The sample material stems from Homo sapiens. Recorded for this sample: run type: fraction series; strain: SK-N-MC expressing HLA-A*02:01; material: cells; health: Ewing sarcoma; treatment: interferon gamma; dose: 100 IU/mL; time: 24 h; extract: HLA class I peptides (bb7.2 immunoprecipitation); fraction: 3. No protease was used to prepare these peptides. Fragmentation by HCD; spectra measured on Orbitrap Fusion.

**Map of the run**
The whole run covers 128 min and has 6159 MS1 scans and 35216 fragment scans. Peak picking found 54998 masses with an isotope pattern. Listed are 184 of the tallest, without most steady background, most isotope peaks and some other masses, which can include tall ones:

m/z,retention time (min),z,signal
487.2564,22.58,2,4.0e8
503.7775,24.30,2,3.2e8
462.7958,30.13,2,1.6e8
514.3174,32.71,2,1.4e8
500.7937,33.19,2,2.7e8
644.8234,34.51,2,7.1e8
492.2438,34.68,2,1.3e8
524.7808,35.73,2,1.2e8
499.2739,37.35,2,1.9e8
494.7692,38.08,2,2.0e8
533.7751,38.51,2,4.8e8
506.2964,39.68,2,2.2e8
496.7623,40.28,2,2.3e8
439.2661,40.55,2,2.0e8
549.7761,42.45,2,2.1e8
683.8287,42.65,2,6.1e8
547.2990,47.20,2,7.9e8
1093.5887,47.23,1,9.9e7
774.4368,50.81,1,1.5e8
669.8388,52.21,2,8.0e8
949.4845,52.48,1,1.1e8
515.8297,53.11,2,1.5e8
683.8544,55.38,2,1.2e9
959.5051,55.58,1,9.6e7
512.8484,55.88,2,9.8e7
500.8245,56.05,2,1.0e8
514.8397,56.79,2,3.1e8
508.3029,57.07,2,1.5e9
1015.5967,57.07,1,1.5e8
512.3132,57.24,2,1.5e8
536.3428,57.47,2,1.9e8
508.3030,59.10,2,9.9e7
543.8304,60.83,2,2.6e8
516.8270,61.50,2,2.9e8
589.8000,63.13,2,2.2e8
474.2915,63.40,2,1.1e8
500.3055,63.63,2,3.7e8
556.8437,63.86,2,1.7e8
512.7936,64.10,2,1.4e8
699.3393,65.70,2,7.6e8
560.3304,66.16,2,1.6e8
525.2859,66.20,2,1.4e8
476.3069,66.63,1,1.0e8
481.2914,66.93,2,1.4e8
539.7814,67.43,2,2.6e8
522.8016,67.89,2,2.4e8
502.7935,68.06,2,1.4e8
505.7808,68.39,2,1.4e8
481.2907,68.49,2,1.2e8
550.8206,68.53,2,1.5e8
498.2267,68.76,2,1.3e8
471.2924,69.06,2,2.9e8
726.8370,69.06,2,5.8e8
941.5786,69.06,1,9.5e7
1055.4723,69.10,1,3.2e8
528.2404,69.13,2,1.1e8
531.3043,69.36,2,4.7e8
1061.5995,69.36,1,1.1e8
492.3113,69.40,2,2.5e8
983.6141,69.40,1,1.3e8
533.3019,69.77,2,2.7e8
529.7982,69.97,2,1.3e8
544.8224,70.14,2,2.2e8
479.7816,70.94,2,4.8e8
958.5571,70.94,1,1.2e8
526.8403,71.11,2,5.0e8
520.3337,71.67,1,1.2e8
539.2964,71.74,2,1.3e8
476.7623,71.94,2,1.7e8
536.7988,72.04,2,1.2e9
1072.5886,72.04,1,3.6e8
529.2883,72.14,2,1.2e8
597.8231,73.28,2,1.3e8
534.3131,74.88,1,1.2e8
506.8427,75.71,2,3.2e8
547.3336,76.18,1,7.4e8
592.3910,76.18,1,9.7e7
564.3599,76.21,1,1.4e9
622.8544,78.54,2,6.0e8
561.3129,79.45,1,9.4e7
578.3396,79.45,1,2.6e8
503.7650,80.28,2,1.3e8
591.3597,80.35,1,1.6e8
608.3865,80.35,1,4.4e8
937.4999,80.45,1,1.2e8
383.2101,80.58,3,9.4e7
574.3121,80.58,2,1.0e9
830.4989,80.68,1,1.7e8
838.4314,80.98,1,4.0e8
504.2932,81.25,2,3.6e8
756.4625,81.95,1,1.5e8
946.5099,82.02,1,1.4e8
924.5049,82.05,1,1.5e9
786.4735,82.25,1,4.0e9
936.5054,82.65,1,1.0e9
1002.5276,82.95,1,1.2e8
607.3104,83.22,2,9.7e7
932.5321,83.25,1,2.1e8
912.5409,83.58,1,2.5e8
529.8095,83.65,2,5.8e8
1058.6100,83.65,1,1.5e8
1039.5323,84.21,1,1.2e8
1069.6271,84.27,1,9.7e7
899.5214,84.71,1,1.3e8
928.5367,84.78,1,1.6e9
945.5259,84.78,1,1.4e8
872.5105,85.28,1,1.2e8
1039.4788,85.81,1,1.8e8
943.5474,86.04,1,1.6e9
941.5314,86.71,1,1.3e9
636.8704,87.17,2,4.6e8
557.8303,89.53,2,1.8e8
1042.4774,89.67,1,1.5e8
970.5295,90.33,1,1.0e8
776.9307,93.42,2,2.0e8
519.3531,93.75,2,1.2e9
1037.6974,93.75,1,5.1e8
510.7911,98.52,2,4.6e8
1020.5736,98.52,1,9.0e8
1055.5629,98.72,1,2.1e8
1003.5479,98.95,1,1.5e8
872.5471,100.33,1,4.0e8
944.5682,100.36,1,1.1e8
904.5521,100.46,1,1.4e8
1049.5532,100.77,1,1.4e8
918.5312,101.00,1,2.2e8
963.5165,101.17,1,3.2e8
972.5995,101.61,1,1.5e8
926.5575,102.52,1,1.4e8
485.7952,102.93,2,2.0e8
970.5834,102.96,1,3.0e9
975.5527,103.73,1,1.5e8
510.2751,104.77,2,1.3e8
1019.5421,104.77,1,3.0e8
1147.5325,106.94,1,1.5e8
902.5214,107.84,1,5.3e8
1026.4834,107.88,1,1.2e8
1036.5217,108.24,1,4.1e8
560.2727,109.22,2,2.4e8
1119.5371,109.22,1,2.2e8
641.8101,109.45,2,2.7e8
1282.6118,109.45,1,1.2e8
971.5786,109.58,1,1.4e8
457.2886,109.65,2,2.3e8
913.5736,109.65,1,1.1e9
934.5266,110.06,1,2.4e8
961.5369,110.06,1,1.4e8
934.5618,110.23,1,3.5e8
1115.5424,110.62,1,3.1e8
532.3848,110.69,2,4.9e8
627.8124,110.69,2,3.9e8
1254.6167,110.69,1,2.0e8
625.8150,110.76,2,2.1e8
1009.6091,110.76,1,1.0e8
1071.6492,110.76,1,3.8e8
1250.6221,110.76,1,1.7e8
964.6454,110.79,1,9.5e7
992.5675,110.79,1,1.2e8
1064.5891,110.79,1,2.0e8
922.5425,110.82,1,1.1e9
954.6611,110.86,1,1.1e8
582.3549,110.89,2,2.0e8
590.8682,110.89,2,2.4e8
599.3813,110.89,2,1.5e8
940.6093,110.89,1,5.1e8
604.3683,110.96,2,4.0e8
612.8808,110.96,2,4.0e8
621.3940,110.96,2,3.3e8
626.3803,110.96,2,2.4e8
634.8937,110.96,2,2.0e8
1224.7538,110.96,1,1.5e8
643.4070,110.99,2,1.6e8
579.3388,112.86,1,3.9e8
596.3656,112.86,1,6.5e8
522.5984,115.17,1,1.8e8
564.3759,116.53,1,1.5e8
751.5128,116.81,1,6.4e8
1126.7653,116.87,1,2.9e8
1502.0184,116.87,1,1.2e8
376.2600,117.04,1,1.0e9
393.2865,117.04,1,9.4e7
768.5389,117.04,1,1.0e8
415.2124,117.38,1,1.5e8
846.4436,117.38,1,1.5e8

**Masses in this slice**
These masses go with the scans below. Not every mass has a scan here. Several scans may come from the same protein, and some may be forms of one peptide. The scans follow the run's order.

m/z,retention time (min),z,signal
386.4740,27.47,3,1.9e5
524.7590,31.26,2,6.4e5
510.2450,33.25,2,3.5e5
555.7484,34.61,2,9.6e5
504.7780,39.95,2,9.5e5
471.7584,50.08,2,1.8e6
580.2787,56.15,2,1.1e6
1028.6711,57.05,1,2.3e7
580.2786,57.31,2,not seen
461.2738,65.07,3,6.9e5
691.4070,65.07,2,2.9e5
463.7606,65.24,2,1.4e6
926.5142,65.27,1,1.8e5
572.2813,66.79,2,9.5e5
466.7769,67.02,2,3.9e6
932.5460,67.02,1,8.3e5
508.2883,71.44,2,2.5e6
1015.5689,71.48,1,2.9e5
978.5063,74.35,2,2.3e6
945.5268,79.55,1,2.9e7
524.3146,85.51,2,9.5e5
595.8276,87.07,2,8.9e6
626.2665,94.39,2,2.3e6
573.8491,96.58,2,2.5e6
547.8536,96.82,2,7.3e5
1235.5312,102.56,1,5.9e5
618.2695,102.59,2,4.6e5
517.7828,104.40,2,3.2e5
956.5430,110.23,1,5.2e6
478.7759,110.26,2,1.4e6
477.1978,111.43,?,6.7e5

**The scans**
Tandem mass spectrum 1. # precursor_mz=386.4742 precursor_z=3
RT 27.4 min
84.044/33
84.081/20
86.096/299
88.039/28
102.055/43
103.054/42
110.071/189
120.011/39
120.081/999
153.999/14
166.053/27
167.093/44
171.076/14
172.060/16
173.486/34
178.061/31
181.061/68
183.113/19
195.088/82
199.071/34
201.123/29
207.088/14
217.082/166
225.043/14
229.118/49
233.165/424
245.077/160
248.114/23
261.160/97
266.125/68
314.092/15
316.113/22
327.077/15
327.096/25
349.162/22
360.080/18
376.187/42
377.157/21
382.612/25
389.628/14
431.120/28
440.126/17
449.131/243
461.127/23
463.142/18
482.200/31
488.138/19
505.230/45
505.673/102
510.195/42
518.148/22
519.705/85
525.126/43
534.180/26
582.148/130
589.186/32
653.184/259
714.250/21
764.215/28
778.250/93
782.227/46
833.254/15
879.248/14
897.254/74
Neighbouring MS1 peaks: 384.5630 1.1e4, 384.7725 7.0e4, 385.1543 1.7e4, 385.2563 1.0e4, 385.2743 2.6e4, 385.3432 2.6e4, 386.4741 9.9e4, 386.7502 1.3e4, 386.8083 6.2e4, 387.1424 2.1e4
Peaks accounted for: no ion series assigned
Match: unknown

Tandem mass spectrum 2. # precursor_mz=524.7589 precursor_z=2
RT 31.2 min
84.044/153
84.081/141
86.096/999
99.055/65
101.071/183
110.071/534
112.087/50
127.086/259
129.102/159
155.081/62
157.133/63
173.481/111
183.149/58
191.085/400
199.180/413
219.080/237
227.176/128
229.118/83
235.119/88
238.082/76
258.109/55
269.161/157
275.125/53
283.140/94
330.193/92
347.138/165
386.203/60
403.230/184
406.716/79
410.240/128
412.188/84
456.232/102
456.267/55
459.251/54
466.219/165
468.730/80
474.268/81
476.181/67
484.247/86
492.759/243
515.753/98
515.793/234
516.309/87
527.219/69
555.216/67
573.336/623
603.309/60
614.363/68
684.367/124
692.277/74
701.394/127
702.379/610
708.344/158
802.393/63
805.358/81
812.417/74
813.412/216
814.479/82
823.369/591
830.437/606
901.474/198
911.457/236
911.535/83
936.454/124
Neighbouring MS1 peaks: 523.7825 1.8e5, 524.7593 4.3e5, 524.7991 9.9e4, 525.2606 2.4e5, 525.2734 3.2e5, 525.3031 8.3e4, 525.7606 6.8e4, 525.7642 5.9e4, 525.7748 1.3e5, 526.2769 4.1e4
Peaks accounted for: 84.044 -> immonium E-H2O | 86.096 -> immonium L/I | 101.071 -> immonium Q | 112.087 -> immonium R-NH3 | 155.081 -> b2-CH4SO | 191.085 -> a2 | 219.080 -> b2 | 229.118 -> y2-H2O | 258.109 -> internal QE | 283.140 -> b3-CH4SO | 347.138 -> b3 | 386.203 -> y3-NH3 | 403.230 -> y3 | 406.716 -> y7-H2O^2 | 466.219 -> b8^2 | 476.181 -> b4 | 492.759 -> precursor-CH4SO^2 | 515.753 -> precursor-H2O^2 | 516.309 -> y4 | 573.336 -> y5 | 684.367 -> y6-H2O | 702.379 -> y6 | 802.393 -> b7 | 813.412 -> y7-NH3 | 830.437 -> y7 | 901.474 -> y8
Match: M(ox)AQEGLREV
How sure: near certain

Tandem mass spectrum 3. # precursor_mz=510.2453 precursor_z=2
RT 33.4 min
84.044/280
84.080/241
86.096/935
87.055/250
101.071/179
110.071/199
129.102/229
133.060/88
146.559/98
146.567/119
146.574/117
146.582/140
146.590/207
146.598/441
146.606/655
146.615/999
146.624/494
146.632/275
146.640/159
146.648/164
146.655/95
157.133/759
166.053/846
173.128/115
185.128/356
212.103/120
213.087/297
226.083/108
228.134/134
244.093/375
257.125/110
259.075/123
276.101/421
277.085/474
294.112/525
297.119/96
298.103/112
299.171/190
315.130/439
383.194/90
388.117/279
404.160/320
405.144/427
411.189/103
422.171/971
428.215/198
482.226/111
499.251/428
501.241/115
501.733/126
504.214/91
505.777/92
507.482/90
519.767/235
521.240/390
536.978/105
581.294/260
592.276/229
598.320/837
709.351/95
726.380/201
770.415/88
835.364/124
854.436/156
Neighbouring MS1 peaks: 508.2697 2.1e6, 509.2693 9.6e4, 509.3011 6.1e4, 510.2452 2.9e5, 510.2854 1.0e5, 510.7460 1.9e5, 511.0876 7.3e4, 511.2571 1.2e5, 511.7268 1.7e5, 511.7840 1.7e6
Peaks accounted for: 84.044 -> immonium E-H2O | 86.096 -> immonium L/I | 87.055 -> immonium N | 101.071 -> immonium Q | 157.133 -> a2 | 166.053 -> y1 | 185.128 -> b2 | 226.083 -> internal NE-H2O | 228.134 -> internal LN | 244.093 -> internal NE | 257.125 -> internal QQ | 276.101 -> y2-H2O | 277.085 -> y2-NH3 | 294.112 -> y2 | 297.119 -> internal NEA-H2O | 299.171 -> b3 | 315.130 -> internal NEA | 404.160 -> y3-H2O | 405.144 -> y3-NH3 | 411.189 -> b4-NH3 | 422.171 -> y3 | 428.215 -> b4 | 482.226 -> b5-NH3 | 499.251 -> b5 | 501.241 -> precursor-H2O^2 | 501.733 -> precursor-NH3^2 | 504.214 -> y4-NH3 | 521.240 -> y4 | 581.294 -> b6-NH3 | 592.276 -> y5 | 598.320 -> b6 | 709.351 -> b7-NH3 | 726.380 -> b7 | 835.364 -> y7 | 854.436 -> b8
Match: ALNEAVQQM(ox)
How sure: near certain

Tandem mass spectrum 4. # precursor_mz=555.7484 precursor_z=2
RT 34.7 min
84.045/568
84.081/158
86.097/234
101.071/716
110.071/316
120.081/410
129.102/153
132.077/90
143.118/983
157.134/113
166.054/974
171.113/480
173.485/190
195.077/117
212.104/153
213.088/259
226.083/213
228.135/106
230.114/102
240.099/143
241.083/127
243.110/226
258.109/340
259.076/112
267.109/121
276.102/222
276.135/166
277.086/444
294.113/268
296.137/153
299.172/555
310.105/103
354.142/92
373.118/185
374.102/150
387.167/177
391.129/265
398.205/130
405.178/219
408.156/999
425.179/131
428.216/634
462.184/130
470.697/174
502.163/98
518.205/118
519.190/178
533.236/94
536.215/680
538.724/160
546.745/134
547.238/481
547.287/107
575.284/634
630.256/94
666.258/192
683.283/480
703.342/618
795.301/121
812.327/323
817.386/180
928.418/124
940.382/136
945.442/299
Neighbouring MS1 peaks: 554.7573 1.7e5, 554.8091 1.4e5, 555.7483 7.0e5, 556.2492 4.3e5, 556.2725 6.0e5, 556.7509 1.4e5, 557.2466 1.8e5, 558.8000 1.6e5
Peaks accounted for: 84.045 -> immonium E-H2O | 101.071 -> immonium Q | 120.081 -> immonium F | 143.118 -> a2 | 166.054 -> y1 | 171.113 -> b2 | 228.135 -> internal VQ | 230.114 -> y2-CH4SO | 240.099 -> internal QE-H2O | 243.110 -> internal QN | 258.109 -> internal QE | 276.102 -> y2-H2O | 276.135 -> internal FQ | 277.086 -> y2-NH3 | 294.113 -> y2 | 299.172 -> b3 | 387.167 -> internal QEF-H2O | 391.129 -> y3-NH3 | 405.178 -> internal QEF | 408.156 -> y3 | 428.216 -> b4 | 518.205 -> y4-H2O | 519.190 -> y4-NH3 | 533.236 -> internal QEFQ | 536.215 -> y4 | 546.745 -> precursor-H2O^2 | 547.238 -> precursor-NH3^2 | 547.287 -> a5 | 575.284 -> b5 | 666.258 -> y5-NH3 | 683.283 -> y5 | 703.342 -> b6 | 795.301 -> y6-NH3 | 812.327 -> y6 | 817.386 -> b7 | 928.418 -> b8-NH3 | 940.382 -> y7 | 945.442 -> b8
Match: AVQEFQNQM(ox)
How sure: near certain

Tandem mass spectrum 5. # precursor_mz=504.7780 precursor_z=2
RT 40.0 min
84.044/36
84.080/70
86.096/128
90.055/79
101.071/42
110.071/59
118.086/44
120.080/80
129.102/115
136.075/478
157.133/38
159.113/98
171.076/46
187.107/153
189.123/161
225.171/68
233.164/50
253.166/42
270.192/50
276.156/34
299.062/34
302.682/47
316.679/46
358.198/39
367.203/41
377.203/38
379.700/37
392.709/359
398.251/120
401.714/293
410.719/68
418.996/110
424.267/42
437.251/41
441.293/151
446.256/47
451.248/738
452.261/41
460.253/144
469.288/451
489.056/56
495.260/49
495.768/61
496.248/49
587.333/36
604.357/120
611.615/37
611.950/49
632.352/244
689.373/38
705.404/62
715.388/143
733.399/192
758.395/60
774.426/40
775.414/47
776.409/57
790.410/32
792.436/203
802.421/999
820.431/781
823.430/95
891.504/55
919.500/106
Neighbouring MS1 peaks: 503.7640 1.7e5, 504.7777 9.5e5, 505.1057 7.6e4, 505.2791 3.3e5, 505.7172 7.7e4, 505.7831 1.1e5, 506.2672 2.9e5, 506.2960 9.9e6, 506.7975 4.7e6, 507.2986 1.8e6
Peaks accounted for: 84.044 -> immonium Q-NH3 | 86.096 -> immonium L/I | 90.055 -> y1 | 101.071 -> immonium Q | 136.075 -> immonium Y | 159.113 -> internal SV-CO | 187.107 -> internal SV | 189.123 -> y2 | 253.166 -> b2-NH3 | 270.192 -> b2 | 276.156 -> y3 | 316.679 -> b5^2 | 358.198 -> b6-H2O^2 | 367.203 -> b6^2 | 377.203 -> y4 | 398.251 -> b3 | 401.714 -> b7-H2O^2 | 410.719 -> b7^2 | 441.293 -> a4 | 451.248 -> b8-H2O^2 | 452.261 -> b4-NH3 | 460.253 -> b8^2 | 469.288 -> b4 | 495.768 -> precursor-H2O^2 | 604.357 -> a5 | 632.352 -> b5 | 705.404 -> a6 | 715.388 -> b6-H2O | 733.399 -> b6 | 792.436 -> a7 | 802.421 -> b7-H2O | 820.431 -> b7 | 891.504 -> a8 | 919.500 -> b8
Match: RLQAYTSVA
How sure: near certain

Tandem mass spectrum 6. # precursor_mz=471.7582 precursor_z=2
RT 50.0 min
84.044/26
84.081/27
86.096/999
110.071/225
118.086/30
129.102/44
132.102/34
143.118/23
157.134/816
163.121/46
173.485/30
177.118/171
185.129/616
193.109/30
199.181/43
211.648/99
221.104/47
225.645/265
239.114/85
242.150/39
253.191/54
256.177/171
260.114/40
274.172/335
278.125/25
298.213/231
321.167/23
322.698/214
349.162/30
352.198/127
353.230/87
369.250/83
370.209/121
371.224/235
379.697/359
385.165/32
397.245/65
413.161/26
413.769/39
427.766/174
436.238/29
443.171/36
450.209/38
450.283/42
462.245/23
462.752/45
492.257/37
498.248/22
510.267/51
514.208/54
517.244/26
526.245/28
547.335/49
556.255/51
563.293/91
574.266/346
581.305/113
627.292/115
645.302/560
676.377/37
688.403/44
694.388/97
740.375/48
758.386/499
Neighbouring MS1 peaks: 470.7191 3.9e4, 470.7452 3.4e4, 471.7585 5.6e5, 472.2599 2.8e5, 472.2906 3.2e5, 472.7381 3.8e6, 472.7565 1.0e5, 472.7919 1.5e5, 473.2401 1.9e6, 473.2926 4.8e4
Peaks accounted for: 86.096 -> immonium L/I | 110.071 -> immonium H | 132.102 -> y1 | 157.134 -> a2 | 185.129 -> b2 | 221.104 -> internal HT-H2O | 239.114 -> internal HT | 242.150 -> internal LAG | 298.213 -> b3 | 352.198 -> y3-H2O | 369.250 -> b4 | 370.209 -> y3 | 379.697 -> y7^2 | 413.161 -> internal AGM(ox)H | 436.238 -> y8^2 | 443.171 -> internal GM(ox)HT | 462.752 -> precursor-H2O^2 | 510.267 -> y5-CH4SO | 517.244 -> y4 | 556.255 -> y5-H2O | 574.266 -> y5 | 581.305 -> y6-CH4SO | 627.292 -> y6-H2O | 645.302 -> y6 | 694.388 -> y7-CH4SO | 740.375 -> y7-H2O | 758.386 -> y7
Match: ALLAGM(ox)HTL
How sure: near certain
Likely interfering peptide: RVPPPPPIA/2 at m/z 472.29, with 256.177 -> b2 | 353.230 -> b3 | 397.245 -> y4 | 450.283 -> b4 | 547.335 -> b5 | 688.403 -> y7

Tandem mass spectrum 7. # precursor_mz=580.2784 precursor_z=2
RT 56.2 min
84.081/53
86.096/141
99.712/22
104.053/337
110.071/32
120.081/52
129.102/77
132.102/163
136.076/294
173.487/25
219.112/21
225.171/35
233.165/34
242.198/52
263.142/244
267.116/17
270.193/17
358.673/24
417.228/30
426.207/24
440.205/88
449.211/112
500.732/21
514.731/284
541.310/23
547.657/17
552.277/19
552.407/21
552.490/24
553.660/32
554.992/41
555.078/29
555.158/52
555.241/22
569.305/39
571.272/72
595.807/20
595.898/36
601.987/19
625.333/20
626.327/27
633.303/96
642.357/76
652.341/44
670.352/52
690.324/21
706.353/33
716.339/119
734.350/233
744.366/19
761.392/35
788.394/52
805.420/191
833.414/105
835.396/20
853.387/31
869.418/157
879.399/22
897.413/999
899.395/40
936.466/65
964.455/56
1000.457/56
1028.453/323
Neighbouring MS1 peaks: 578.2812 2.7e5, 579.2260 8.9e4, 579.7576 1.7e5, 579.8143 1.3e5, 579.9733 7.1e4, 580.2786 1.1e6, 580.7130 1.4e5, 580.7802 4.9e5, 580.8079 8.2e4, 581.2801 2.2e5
Peaks accounted for: 86.096 -> immonium L/I | 104.053 -> immonium M | 132.102 -> y1 | 136.076 -> immonium Y | 242.198 -> a2 | 263.142 -> y2 | 270.193 -> b2 | 358.673 -> b6-H2O^2 | 417.228 -> b3 | 426.207 -> y3 | 440.205 -> b7-H2O^2 | 449.211 -> b7^2 | 514.731 -> b8^2 | 569.305 -> b5-CH4SO | 571.272 -> precursor-H2O^2 | 633.303 -> b5 | 670.352 -> b6-CH4SO | 706.353 -> a6 | 716.339 -> b6-H2O | 734.350 -> b6 | 833.414 -> b7-CH4SO | 869.418 -> a7 | 879.399 -> b7-H2O | 897.413 -> b7 | 964.455 -> b8-CH4SO | 1000.457 -> a8 | 1028.453 -> b8
Match: RIM(ox)SETYML
How sure: near certain

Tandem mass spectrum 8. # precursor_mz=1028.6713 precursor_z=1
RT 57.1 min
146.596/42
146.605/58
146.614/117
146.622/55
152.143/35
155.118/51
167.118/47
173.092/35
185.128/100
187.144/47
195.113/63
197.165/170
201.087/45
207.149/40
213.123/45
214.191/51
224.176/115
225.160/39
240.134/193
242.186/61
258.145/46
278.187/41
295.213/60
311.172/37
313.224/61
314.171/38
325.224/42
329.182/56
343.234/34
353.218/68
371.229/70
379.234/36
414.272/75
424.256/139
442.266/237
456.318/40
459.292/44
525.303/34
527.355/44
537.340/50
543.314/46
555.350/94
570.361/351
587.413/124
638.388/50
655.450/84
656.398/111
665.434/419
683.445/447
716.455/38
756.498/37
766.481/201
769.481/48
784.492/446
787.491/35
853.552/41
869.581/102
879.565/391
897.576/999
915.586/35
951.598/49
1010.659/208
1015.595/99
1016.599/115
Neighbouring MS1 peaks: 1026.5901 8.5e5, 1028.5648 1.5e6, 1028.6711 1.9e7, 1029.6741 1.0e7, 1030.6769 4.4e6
Peaks accounted for: 173.092 -> internal AE-CO | 185.128 -> internal LA | 201.087 -> internal AE | 214.191 -> a2 | 240.134 -> internal EK-H2O | 242.186 -> b2 | 258.145 -> internal EK | 311.172 -> internal AEK-H2O | 313.224 -> b3 | 314.171 -> internal LAE | 325.224 -> internal KLT-H2O | 329.182 -> internal AEK | 343.234 -> internal KLT | 353.218 -> internal EKL-H2O | 371.229 -> internal EKL | 414.272 -> a4 | 424.256 -> b4-H2O | 442.266 -> b4 | 456.318 -> internal KLTI | 570.361 -> b5 | 587.413 -> y5 | 655.450 -> a6 | 665.434 -> b6-H2O | 683.445 -> b6 | 716.455 -> y6 | 756.498 -> a7 | 766.481 -> b7-H2O | 769.481 -> y7-H2O | 784.492 -> b7 | 787.491 -> y7 | 869.581 -> a8 | 879.565 -> b8-H2O | 897.576 -> b8 | 1010.659 -> precursor-H2O
Match: KLAEKLTIL
How sure: near certain

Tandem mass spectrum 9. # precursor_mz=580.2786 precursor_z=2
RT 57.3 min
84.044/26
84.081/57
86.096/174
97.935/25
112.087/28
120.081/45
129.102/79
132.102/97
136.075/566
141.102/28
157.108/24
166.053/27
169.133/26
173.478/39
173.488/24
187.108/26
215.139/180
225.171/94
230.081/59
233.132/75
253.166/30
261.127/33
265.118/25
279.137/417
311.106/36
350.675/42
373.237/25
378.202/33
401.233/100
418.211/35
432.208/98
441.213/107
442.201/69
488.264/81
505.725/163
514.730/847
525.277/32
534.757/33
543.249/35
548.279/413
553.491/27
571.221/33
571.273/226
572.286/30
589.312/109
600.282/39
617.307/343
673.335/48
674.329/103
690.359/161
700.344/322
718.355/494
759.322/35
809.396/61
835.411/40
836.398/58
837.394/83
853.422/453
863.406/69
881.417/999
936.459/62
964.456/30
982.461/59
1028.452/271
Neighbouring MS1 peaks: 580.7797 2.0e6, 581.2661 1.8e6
Same precursor as scan 7. A modification may sit on another residue here, which would move the fragments between the two sites. Recurring here: scan 7's b8, b8^2 and y1.
Peaks accounted for: 84.044 -> immonium E-H2O | 86.096 -> immonium L/I | 112.087 -> immonium R-NH3 | 132.102 -> y1 | 136.075 -> immonium Y | 215.139 -> y2-CH4SO | 253.166 -> b2-NH3 | 261.127 -> y2-H2O | 265.118 -> internal TY | 279.137 -> y2 | 311.106 -> internal YM(ox) | 350.675 -> b6-H2O^2 | 373.237 -> a3 | 378.202 -> y3-CH4SO | 401.233 -> b3 | 432.208 -> b7-H2O^2 | 441.213 -> b7^2 | 442.201 -> y3 | 488.264 -> b4 | 505.725 -> b8-H2O^2 | 514.730 -> b8^2 | 543.249 -> y4 | 548.279 -> precursor-CH4SO^2 | 571.273 -> precursor-H2O^2 | 589.312 -> a5 | 600.282 -> b5-NH3 | 617.307 -> b5 | 690.359 -> a6 | 700.344 -> b6-H2O | 718.355 -> b6 | 759.322 -> y6 | 853.422 -> a7 | 863.406 -> b7-H2O | 881.417 -> b7 | 964.456 -> b8-CH4SO | 1028.452 -> b8
Match: RIMSETYM(ox)L
How sure: near certain

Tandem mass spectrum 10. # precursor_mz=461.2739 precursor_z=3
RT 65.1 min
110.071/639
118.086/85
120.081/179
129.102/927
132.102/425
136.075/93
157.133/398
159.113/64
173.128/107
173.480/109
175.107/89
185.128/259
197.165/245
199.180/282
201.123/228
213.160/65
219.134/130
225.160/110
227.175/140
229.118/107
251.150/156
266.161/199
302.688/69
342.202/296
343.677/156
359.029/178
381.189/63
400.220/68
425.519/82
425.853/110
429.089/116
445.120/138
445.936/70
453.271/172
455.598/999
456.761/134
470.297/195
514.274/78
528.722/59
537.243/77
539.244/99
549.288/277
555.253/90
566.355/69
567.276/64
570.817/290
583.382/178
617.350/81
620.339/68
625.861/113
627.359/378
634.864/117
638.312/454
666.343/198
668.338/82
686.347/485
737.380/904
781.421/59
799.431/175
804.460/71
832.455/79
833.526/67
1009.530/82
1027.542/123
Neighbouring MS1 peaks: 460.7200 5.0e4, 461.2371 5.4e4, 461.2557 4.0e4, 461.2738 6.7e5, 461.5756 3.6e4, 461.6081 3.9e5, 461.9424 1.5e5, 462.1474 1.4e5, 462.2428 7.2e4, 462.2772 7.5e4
Peaks accounted for: 110.071 -> immonium H | 132.102 -> y1 | 199.180 -> internal LL-CO | 201.123 -> y2-H2O | 219.134 -> y2 | 225.160 -> b2-NH3 | 227.175 -> internal LL | 229.118 -> internal LD | 251.150 -> internal LH | 266.161 -> internal HK | 342.202 -> internal LLD | 343.677 -> y6^2 | 381.189 -> internal HKD | 400.220 -> y7^2 | 453.271 -> b4-NH3 | 455.598 -> precursor-NH3^3 | 456.761 -> y8^2 | 470.297 -> b4 | 514.274 -> y9^2 | 549.288 -> y5 | 566.355 -> b5-NH3 | 570.817 -> y10^2 | 583.382 -> b5 | 617.350 -> b11-NH3^2 | 625.861 -> b11^2 | 627.359 -> y11^2 | 668.338 -> y6-H2O | 686.347 -> y6 | 781.421 -> y7-H2O | 799.431 -> y7 | 833.526 -> b7 | 1009.530 -> y9-H2O | 1027.542 -> y9
Match: KLLDILHKDSSL
How sure: near certain

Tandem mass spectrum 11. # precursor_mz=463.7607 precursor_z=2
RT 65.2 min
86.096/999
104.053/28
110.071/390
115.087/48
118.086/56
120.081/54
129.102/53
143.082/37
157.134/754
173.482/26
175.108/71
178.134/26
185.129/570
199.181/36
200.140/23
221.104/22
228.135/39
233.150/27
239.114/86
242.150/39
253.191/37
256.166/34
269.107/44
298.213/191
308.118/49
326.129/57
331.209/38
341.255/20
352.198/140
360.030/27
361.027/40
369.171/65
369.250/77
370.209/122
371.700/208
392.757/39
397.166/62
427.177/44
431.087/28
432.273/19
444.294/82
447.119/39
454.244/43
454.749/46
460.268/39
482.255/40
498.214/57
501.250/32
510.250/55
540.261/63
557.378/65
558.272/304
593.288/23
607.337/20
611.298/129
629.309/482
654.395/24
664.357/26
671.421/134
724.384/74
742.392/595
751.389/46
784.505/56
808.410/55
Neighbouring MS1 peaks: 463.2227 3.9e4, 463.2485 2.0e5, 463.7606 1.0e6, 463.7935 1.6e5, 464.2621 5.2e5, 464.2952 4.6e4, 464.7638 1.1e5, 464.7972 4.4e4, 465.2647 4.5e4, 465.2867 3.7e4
Compared with scan 6, the neutral mass is about 16.00 Da lighter. Recurring here: that scan's b2, b3, b4 and y3. Shifted by that mass, divided by the ion's charge: that scan's y4 to 501.250, y5 to 558.272, y6 to 629.309, y7 to 742.392, y7^2 to 371.700.
Peaks accounted for: 86.096 -> immonium L/I | 104.053 -> immonium M | 110.071 -> immonium H | 157.134 -> a2 | 185.129 -> b2 | 221.104 -> internal HT-H2O | 233.150 -> y2 | 239.114 -> internal HT | 242.150 -> internal LAG | 269.107 -> internal MH | 298.213 -> b3 | 326.129 -> internal GMH | 341.255 -> a4 | 352.198 -> y3-H2O | 369.250 -> b4 | 370.209 -> y3 | 371.700 -> y7^2 | 397.166 -> internal AGMH | 427.177 -> internal GMHT | 501.250 -> y4 | 540.261 -> y5-H2O | 558.272 -> y5 | 611.298 -> y6-H2O | 629.309 -> y6 | 724.384 -> y7-H2O | 742.392 -> y7
Match: ALLAGMHTL
How sure: near certain
Likely interfering peptide: AALNLIRGV/2 at m/z 463.79, with 118.086 -> y1 | 143.082 -> b2 | 175.108 -> y2 | 256.166 -> b3 | 331.209 -> y3 | 444.294 -> y4 | 557.378 -> y5 | 671.421 -> y6 | 784.505 -> y7

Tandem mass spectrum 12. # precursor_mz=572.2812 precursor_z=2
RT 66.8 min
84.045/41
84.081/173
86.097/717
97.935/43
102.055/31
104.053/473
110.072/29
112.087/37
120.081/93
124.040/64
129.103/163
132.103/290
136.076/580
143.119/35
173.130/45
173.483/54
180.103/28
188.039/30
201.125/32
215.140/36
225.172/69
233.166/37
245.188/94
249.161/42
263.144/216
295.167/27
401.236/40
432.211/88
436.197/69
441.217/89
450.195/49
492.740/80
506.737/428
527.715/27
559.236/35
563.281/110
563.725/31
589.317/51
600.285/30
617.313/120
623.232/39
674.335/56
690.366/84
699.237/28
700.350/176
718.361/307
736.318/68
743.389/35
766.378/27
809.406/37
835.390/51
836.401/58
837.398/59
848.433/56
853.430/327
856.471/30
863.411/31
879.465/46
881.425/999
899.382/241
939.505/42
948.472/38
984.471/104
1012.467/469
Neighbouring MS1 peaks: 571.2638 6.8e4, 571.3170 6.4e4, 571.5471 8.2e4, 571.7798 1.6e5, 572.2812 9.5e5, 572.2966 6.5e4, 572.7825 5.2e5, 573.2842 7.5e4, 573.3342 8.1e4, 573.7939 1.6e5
Compared with scan 7, this peptide measures about 15.99 Da lighter. Shared peaks include scan 7's y1 and y2. Shifted by that mass, divided by the ion's charge: that scan's b3 to 401.236, b5 to 617.313, b6 to 718.361, b7 to 881.425, b7^2 to 441.217.
Peaks accounted for: 84.045 -> immonium E-H2O | 86.097 -> immonium L/I | 102.055 -> immonium E | 104.053 -> immonium M | 112.087 -> immonium R-NH3 | 132.103 -> y1 | 136.076 -> immonium Y | 263.144 -> y2 | 401.236 -> b3 | 432.211 -> b7-H2O^2 | 441.217 -> b7^2 | 506.737 -> b8^2 | 563.281 -> precursor-H2O^2 | 589.317 -> a5 | 600.285 -> b5-NH3 | 617.313 -> b5 | 690.366 -> a6 | 700.350 -> b6-H2O | 718.361 -> b6 | 853.430 -> a7 | 863.411 -> b7-H2O | 881.425 -> b7 | 984.471 -> a8 | 1012.467 -> b8
Match: RIMSETYML
How sure: near certain

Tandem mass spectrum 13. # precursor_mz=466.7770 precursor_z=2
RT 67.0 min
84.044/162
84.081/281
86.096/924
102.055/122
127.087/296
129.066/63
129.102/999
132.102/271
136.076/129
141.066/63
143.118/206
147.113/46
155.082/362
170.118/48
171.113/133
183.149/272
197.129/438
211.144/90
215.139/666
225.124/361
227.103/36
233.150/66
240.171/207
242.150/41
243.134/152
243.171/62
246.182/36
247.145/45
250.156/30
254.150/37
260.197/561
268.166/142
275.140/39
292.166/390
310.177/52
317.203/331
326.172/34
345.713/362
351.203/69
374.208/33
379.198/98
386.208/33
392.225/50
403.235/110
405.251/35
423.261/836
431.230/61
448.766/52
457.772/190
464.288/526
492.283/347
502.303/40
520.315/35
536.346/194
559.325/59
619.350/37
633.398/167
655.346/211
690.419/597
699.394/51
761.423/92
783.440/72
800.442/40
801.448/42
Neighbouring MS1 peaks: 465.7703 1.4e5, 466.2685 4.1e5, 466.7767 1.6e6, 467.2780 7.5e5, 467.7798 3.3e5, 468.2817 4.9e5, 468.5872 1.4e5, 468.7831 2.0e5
Peaks accounted for: 84.044 -> immonium E-H2O | 84.081 -> immonium K-NH3 | 86.096 -> immonium L/I | 102.055 -> a1 | 127.087 -> internal GP-CO | 132.102 -> y1 | 136.076 -> immonium Y | 143.118 -> internal LG-CO | 155.082 -> internal GP | 171.113 -> internal LG | 183.149 -> internal PI-CO | 211.144 -> internal PI | 215.139 -> a2 | 225.124 -> b2-H2O | 243.134 -> b2 | 243.171 -> y2-NH3 | 260.197 -> y2 | 268.166 -> internal LGP | 292.166 -> internal YK | 317.203 -> y5^2 | 345.713 -> y6^2 | 374.208 -> internal PIY | 379.198 -> b4-H2O | 392.225 -> b7-H2O^2 | 405.251 -> y3-H2O | 423.261 -> y3 | 431.230 -> internal GPIY | 457.772 -> precursor-H2O^2 | 492.283 -> b5-H2O | 502.303 -> internal PIYK | 536.346 -> y4 | 633.398 -> y5 | 655.346 -> b6-H2O | 690.419 -> y6 | 783.440 -> b7-H2O | 801.448 -> b7
Match: ELGPIYKL
How sure: near certain

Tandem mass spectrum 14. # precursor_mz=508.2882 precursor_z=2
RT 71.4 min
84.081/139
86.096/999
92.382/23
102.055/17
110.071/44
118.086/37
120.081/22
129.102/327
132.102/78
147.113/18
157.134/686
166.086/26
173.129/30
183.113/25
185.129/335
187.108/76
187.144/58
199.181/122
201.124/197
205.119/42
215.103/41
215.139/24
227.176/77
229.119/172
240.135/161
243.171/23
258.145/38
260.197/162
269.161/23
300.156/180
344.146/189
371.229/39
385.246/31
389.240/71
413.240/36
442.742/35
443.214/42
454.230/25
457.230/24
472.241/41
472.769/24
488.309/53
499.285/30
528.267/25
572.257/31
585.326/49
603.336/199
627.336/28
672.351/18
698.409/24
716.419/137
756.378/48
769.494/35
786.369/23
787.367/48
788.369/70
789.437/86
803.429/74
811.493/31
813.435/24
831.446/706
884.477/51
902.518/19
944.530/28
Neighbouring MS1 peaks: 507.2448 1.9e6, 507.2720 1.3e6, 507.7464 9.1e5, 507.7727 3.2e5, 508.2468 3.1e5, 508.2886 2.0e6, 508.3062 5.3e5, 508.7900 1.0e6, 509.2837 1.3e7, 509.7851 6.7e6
Peaks accounted for: 84.081 -> immonium K-NH3 | 86.096 -> immonium L/I | 102.055 -> immonium E | 132.102 -> y1 | 157.134 -> a2 | 185.129 -> b2 | 187.108 -> internal DV-CO | 201.124 -> internal LD-CO | 215.103 -> internal DV | 229.119 -> internal LD | 240.135 -> internal EK-H2O | 243.171 -> y2-NH3 | 258.145 -> internal EK | 260.197 -> y2 | 300.156 -> b3 | 344.146 -> internal DID | 371.229 -> y3-H2O | 385.246 -> a4 | 389.240 -> y3 | 413.240 -> b4 | 442.742 -> b8^2 | 443.214 -> internal DIDV | 457.230 -> internal LDID | 472.241 -> internal DVEK | 472.769 -> y8^2 | 488.309 -> y4 | 499.285 -> precursor-H2O^2 | 528.267 -> b5 | 585.326 -> y5-H2O | 603.336 -> y5 | 627.336 -> b6 | 698.409 -> y6-H2O | 716.419 -> y6 | 756.378 -> b7 | 813.435 -> y7-H2O | 831.446 -> y7 | 884.477 -> b8 | 944.530 -> y8
Match: ALDIDVEKL
How sure: near certain

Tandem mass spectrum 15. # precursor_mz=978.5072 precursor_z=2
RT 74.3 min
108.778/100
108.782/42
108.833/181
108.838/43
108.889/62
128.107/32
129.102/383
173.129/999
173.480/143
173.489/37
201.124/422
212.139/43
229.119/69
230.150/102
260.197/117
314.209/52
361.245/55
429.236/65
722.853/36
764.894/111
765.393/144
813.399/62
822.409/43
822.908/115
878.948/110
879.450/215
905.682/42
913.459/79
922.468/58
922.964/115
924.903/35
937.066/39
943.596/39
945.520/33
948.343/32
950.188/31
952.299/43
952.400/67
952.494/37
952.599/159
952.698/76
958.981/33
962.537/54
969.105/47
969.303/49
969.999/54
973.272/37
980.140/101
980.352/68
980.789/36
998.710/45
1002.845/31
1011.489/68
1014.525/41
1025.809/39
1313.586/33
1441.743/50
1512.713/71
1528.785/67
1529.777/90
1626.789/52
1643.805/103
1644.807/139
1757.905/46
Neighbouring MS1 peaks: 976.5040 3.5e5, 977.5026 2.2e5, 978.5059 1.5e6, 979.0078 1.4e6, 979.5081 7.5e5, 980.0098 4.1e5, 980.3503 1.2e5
Peaks accounted for: no ion series assigned
Match: no reliable match

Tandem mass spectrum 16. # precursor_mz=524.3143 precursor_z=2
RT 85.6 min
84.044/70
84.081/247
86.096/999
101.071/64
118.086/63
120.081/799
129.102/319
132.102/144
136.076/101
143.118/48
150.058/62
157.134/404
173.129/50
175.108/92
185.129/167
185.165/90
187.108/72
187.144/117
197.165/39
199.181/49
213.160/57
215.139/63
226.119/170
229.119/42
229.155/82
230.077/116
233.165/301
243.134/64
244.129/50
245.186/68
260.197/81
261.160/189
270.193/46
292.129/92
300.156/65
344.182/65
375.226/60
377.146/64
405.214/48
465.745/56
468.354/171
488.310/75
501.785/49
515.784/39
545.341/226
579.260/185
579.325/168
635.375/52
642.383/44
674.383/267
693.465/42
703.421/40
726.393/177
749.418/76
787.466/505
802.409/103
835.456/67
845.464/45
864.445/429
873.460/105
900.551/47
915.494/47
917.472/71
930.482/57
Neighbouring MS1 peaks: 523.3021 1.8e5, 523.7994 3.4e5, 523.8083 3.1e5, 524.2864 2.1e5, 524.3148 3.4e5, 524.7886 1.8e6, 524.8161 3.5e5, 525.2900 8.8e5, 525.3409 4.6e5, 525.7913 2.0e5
Peaks accounted for: 84.044 -> immonium E-H2O | 86.096 -> immonium L/I | 120.081 -> immonium F | 132.102 -> y1 | 215.139 -> internal LE-CO | 233.165 -> a2 | 243.134 -> internal LE | 261.160 -> b2 | 270.193 -> internal IR | 545.341 -> y5 | 674.383 -> y6 | 787.466 -> y7 | 900.551 -> y8
Match: FLLEGIRSL
How sure: near certain
Likely interfering peptide: ALDNFLDKL/2 at m/z 524.79, with 185.129 -> b2 | 260.197 -> y2 | 300.156 -> b3 | 375.226 -> y3 | 488.310 -> y4 | 635.375 -> y5 | 749.418 -> y6 | 864.445 -> y7 | 917.472 -> b8

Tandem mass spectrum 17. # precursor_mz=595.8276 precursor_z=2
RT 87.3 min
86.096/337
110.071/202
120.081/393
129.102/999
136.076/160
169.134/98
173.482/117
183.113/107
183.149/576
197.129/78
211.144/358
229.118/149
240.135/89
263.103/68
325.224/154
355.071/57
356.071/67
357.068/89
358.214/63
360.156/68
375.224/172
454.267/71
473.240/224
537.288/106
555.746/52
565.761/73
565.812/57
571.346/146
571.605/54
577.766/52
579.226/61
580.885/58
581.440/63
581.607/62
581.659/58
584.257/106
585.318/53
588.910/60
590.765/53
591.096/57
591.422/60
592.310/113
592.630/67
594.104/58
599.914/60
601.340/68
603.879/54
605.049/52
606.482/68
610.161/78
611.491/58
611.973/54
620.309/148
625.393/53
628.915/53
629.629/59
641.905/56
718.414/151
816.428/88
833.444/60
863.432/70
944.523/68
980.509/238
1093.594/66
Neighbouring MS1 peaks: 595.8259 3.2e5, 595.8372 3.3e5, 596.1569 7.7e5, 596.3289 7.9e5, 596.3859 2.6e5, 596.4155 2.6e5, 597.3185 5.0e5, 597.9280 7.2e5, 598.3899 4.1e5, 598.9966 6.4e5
Peaks accounted for: 86.096 -> immonium L/I | 120.081 -> immonium F | 169.134 -> internal PV-CO | 183.149 -> a2 | 197.129 -> internal PV | 211.144 -> b2 | 229.118 -> y2-H2O | 263.103 -> internal FD | 325.224 -> internal PVK | 358.214 -> b3 | 360.156 -> internal DFP | 375.224 -> y3 | 454.267 -> internal PVKE | 473.240 -> b4 | 537.288 -> b9^2 | 571.346 -> y5 | 592.310 -> a5 | 620.309 -> b5 | 718.414 -> y6 | 816.428 -> b7 | 833.444 -> y7 | 944.523 -> b8 | 980.509 -> y8 | 1093.594 -> y9
Match: PLFDFPVKEV
How sure: near certain

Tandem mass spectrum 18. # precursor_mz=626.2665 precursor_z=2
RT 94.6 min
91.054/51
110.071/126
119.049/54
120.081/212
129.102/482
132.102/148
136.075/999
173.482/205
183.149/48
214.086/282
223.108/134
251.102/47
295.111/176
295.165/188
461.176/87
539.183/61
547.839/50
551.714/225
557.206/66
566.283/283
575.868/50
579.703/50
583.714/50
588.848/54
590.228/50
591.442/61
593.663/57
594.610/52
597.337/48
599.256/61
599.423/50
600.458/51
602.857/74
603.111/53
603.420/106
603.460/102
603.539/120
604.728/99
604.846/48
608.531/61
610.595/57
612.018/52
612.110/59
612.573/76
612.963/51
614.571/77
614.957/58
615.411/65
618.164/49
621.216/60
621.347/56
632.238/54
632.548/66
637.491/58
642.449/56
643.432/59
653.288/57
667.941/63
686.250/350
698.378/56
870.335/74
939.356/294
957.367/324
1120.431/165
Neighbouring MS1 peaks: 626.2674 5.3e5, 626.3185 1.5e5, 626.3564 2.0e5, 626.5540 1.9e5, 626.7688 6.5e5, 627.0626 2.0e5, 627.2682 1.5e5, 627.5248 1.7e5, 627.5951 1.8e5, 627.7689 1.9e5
Peaks accounted for: 120.081 -> immonium F | 132.102 -> y1 | 136.075 -> immonium Y | 223.108 -> internal SY-CO | 251.102 -> internal SY | 295.111 -> b2 | 295.165 -> y2 | 539.183 -> internal M(ox)FDE | 557.206 -> b4 | 566.283 -> y5 | 686.250 -> b5 | 870.335 -> b7 | 939.356 -> b8-H2O | 957.367 -> b8 | 1120.431 -> b9
Match: FM(ox)FDEPSSYL
How sure: near certain

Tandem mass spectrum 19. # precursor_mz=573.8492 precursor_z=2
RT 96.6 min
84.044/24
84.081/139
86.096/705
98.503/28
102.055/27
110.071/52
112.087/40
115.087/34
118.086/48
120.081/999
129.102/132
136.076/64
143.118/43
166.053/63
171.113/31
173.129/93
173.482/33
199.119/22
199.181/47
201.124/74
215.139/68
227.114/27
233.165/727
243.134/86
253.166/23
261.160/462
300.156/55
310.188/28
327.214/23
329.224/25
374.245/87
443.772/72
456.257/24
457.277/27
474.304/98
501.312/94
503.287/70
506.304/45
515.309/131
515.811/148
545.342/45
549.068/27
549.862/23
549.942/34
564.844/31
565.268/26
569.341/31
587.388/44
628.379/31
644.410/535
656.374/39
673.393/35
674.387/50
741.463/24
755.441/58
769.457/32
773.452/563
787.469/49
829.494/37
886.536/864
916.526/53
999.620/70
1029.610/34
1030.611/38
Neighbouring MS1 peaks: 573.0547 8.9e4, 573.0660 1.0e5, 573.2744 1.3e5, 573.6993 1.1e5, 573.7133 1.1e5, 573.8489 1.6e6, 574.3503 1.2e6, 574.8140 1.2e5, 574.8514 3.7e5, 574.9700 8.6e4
Against scan 16, the neutral mass is about 99.07 Da heavier. The peaks in common include that scan's b2. Shifted by that mass: that scan's y5 to 644.410 (y6 here), y6 to 773.452 (y7 here), y7 to 886.536 (y8 here), y8 to 999.620 (y9 here).
Peaks accounted for: 84.044 -> immonium E-H2O | 86.096 -> immonium L/I | 102.055 -> immonium E | 112.087 -> immonium R-NH3 | 118.086 -> y1 | 120.081 -> immonium F | 143.118 -> internal GI-CO | 171.113 -> internal GI | 173.129 -> internal SL-CO | 201.124 -> internal SL | 215.139 -> internal LE-CO | 233.165 -> a2 | 243.134 -> internal LE | 261.160 -> b2 | 300.156 -> internal LEG | 327.214 -> internal GIR | 374.245 -> b3 | 443.772 -> y8^2 | 456.257 -> internal EGIR | 457.277 -> y4-NH3 | 474.304 -> y4 | 503.287 -> b4 | 506.304 -> b9-H2O^2 | 515.309 -> b9^2 | 515.811 -> b9^2+i | 564.844 -> precursor-H2O^2 | 587.388 -> y5 | 644.410 -> y6 | 673.393 -> b6 | 755.441 -> y7-H2O | 773.452 -> y7 | 829.494 -> b7 | 886.536 -> y8 | 916.526 -> b8 | 999.620 -> y9 | 1029.610 -> b9 | 1030.611 -> b9+i
Match: FLLEGIRSLV
How sure: near certain

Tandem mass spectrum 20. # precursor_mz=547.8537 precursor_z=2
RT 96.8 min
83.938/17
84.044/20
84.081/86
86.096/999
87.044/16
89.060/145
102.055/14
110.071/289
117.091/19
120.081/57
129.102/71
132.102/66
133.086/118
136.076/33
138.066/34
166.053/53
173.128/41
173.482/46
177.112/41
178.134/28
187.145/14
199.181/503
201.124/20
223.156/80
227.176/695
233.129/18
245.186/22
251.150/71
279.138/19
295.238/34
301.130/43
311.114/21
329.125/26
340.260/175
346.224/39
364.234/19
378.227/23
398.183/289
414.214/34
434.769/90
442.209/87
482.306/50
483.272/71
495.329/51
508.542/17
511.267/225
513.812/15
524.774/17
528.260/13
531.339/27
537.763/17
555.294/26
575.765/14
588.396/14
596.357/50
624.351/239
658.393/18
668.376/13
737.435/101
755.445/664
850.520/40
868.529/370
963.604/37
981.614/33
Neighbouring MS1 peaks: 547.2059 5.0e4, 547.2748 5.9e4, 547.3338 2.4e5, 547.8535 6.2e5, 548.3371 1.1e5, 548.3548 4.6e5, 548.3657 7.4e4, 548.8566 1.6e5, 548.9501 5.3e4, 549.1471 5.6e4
Peaks accounted for: 86.096 -> immonium L/I | 110.071 -> immonium H | 132.102 -> y1 | 136.076 -> immonium Y | 199.181 -> a2 | 223.156 -> internal HI-CO | 227.176 -> b2 | 245.186 -> y2 | 251.150 -> internal HI | 301.130 -> internal YH | 340.260 -> b3 | 364.234 -> internal HIL | 378.227 -> y6^2 | 398.183 -> internal PYH | 414.214 -> internal YHI | 434.769 -> y7^2 | 482.306 -> b8^2 | 495.329 -> y4 | 511.267 -> internal IPYH | 624.351 -> internal PYHIL | 658.393 -> y5 | 737.435 -> b6 | 755.445 -> y6 | 850.520 -> b7 | 868.529 -> y7 | 963.604 -> b8 | 981.614 -> y8
Match: ILIPYHILI
How sure: near certain

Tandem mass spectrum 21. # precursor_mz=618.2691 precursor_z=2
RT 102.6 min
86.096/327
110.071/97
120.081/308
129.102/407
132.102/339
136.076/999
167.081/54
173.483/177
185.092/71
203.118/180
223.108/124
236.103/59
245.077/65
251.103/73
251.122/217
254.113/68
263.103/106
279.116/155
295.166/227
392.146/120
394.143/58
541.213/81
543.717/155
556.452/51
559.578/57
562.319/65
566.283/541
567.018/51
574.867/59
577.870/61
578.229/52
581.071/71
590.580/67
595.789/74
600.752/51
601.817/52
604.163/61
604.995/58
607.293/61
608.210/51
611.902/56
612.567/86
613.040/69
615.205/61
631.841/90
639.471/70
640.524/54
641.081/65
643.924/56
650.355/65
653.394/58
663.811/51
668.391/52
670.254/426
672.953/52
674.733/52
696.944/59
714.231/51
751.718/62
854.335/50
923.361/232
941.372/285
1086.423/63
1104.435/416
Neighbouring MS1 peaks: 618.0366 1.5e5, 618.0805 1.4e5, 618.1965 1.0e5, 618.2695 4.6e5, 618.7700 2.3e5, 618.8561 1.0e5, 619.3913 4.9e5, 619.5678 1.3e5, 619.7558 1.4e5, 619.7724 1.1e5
Against scan 18, the neutral mass is about 15.99 Da lighter. Recurring here: scan 18's y1, y2 and y5. Moved by the same mass: scan 18's b2 to 279.116, b4 to 541.213, b5 to 670.254, b7 to 854.335, b8 to 941.372.
Peaks accounted for: 86.096 -> immonium L/I | 120.081 -> immonium F | 132.102 -> y1 | 136.076 -> immonium Y | 167.081 -> internal PS-H2O | 185.092 -> internal PS | 223.108 -> internal SY-CO | 245.077 -> internal DE | 251.103 -> internal SY | 251.122 -> a2 | 263.103 -> internal FD | 279.116 -> b2 | 295.166 -> y2 | 392.146 -> internal FDE | 394.143 -> internal MFD | 541.213 -> b4 | 566.283 -> y5 | 670.254 -> b5 | 854.335 -> b7 | 923.361 -> b8-H2O | 941.372 -> b8 | 1086.423 -> b9-H2O | 1104.435 -> b9
Match: FMFDEPSSYL
How sure: near certain

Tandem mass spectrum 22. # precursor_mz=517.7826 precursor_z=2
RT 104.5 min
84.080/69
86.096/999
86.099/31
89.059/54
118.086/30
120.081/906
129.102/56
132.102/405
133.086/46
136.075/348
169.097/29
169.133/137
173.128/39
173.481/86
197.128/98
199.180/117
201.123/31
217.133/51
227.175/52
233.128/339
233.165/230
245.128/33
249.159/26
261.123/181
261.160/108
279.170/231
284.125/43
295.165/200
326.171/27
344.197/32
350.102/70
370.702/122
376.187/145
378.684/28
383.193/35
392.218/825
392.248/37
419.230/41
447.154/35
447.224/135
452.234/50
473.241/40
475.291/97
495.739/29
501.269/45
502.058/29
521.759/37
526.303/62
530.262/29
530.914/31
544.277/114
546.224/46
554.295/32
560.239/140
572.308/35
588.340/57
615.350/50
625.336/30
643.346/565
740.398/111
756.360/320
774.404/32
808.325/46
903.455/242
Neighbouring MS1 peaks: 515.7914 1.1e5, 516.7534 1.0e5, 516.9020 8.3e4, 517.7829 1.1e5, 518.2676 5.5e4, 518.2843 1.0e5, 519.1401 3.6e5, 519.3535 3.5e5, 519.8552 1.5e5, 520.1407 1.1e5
Peaks accounted for: 86.096 -> immonium L/I | 120.081 -> immonium F | 132.102 -> y1 | 136.075 -> immonium Y | 169.097 -> internal AP | 169.133 -> internal PV-CO | 197.128 -> internal PV | 233.128 -> internal PY-CO | 233.165 -> a2 | 261.123 -> internal PY | 261.160 -> b2 | 284.125 -> internal DAP | 295.165 -> y2 | 376.187 -> b3 | 383.193 -> internal DAPV | 392.218 -> y3 | 419.230 -> a4 | 447.224 -> b4 | 544.277 -> b5 | 588.340 -> y5 | 615.350 -> a6 | 625.336 -> b6-H2O | 643.346 -> b6 | 740.398 -> b7 | 774.404 -> y7 | 903.455 -> b8
Match: FLDAPVPYL
How sure: near certain
Likely interfering peptide: SM(ox)DPLPVFL/2 at m/z 517.77, with 279.170 -> y2 | 350.102 -> b3 | 447.154 -> b4 | 475.291 -> y4 | 560.239 -> b5 | 756.360 -> b7

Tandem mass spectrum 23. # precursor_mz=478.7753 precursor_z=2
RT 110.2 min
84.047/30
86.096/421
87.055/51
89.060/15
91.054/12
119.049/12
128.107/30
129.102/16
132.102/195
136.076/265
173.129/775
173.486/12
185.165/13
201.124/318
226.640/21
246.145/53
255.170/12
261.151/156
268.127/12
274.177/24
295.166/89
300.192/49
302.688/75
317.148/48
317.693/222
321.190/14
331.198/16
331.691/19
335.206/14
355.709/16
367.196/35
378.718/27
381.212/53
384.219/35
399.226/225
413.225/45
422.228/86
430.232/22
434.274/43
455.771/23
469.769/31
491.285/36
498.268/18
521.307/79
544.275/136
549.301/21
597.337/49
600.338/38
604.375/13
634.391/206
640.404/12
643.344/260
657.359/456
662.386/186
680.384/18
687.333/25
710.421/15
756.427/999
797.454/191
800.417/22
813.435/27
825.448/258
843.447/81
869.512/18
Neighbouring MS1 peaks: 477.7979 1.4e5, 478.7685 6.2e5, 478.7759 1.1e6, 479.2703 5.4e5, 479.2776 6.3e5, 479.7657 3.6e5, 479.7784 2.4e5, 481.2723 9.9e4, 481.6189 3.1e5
Peaks accounted for: 86.096 -> immonium L/I | 87.055 -> immonium N | 132.102 -> y1 | 173.129 -> a2 | 201.124 -> b2 | 246.145 -> y2 | 300.192 -> b3 | 430.232 -> y4 | 469.769 -> precursor-H2O^2 | 657.359 -> y6 | 756.427 -> y7 | 797.454 -> a8 | 825.448 -> b8 | 869.512 -> y8
Match: SIVNLPSNL
How sure: very likely

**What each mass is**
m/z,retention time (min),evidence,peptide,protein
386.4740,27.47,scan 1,unlabelled,-
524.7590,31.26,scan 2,M(ox)AQEGLREV,NCKAP1L
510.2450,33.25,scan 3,ALNEAVQQM(ox),CABIN1
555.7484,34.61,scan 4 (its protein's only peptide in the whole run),AVQEFQNQM(ox),TOR1AIP1 (rests on one peptide)
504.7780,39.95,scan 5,RLQAYTSVA,NCKAP1L
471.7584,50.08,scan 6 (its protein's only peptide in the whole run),ALLAGM(ox)HTL,COMMD5 (rests on one peptide)
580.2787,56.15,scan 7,RIM(ox)SETYML,CABIN1
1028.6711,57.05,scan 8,KLAEKLTIL,NCKAP1L (or a close relative)
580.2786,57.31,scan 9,RIMSETYM(ox)L,CABIN1
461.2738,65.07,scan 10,KLLDILHKDSSL,PIK3C2A
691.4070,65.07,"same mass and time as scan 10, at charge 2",KLLDILHKDSSL,PIK3C2A
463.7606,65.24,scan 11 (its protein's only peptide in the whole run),ALLAGMHTL,COMMD5 (rests on one peptide)
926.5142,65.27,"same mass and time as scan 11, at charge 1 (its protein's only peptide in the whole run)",ALLAGMHTL,COMMD5 (rests on one peptide)
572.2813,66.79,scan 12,RIMSETYML,CABIN1
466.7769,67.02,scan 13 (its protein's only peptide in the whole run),ELGPIYKL,DIRAS1 (rests on one peptide)
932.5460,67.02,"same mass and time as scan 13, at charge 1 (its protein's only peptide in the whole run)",ELGPIYKL,DIRAS1 (rests on one peptide)
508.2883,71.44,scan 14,ALDIDVEKL,PIK3C2A
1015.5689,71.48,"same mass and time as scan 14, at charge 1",ALDIDVEKL,PIK3C2A
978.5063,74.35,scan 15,unlabelled,-
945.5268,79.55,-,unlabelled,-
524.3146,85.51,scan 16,FLLEGIRSL,NCKAP1L
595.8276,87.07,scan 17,PLFDFPVKEV,DENND5A
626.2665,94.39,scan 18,FM(ox)FDEPSSYL,ABCE1
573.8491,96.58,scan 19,FLLEGIRSLV,NCKAP1L
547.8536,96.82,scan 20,ILIPYHILI,DENND5A
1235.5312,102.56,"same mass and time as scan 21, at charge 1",FMFDEPSSYL,ABCE1
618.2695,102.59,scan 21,FMFDEPSSYL,ABCE1
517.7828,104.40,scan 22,FLDAPVPYL,DENND5A (or a close relative)
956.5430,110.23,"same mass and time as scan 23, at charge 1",SIVNLPSNL,ABCE1
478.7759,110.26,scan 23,SIVNLPSNL,ABCE1
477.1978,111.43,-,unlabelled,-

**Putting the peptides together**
- Scans 2, 5, 8, 16 and 19: 5 peptides of Nck-associated protein 1-like (NCKAP1L, P55160). These scans cover residues 10-18, 409-418, 491-499 and 920-928 of its 1127 residues. 1 of the peptides could also come from a close relative.
- Scans 3, 7, 9 and 12: 2 peptides of Calcineurin-binding protein cabin-1 (CABIN1, Q9Y6J0). These scans cover residues 763-771 and 1883-1891 of its 2220 residues.
- Scans 10 and 14: 2 peptides of Phosphatidylinositol 4-phosphate 3-kinase C2 domain-containing subunit alpha (PIK3C2A, O00443). These scans cover residues 87-95 and 874-885 of its 1686 residues.
- Scans 17, 20 and 22: 3 peptides of DENN domain-containing protein 5A (DENND5A, Q6IQ26). These scans cover residues 280-289, 352-360 and 952-960 of its 1287 residues. 1 of the peptides could also come from a close relative.
- Scans 18, 21 and 23: 2 peptides of ATP-binding cassette sub-family E member 1 (ABCE1, P61221). These scans cover residues 71-79 and 238-247 of its 599 residues.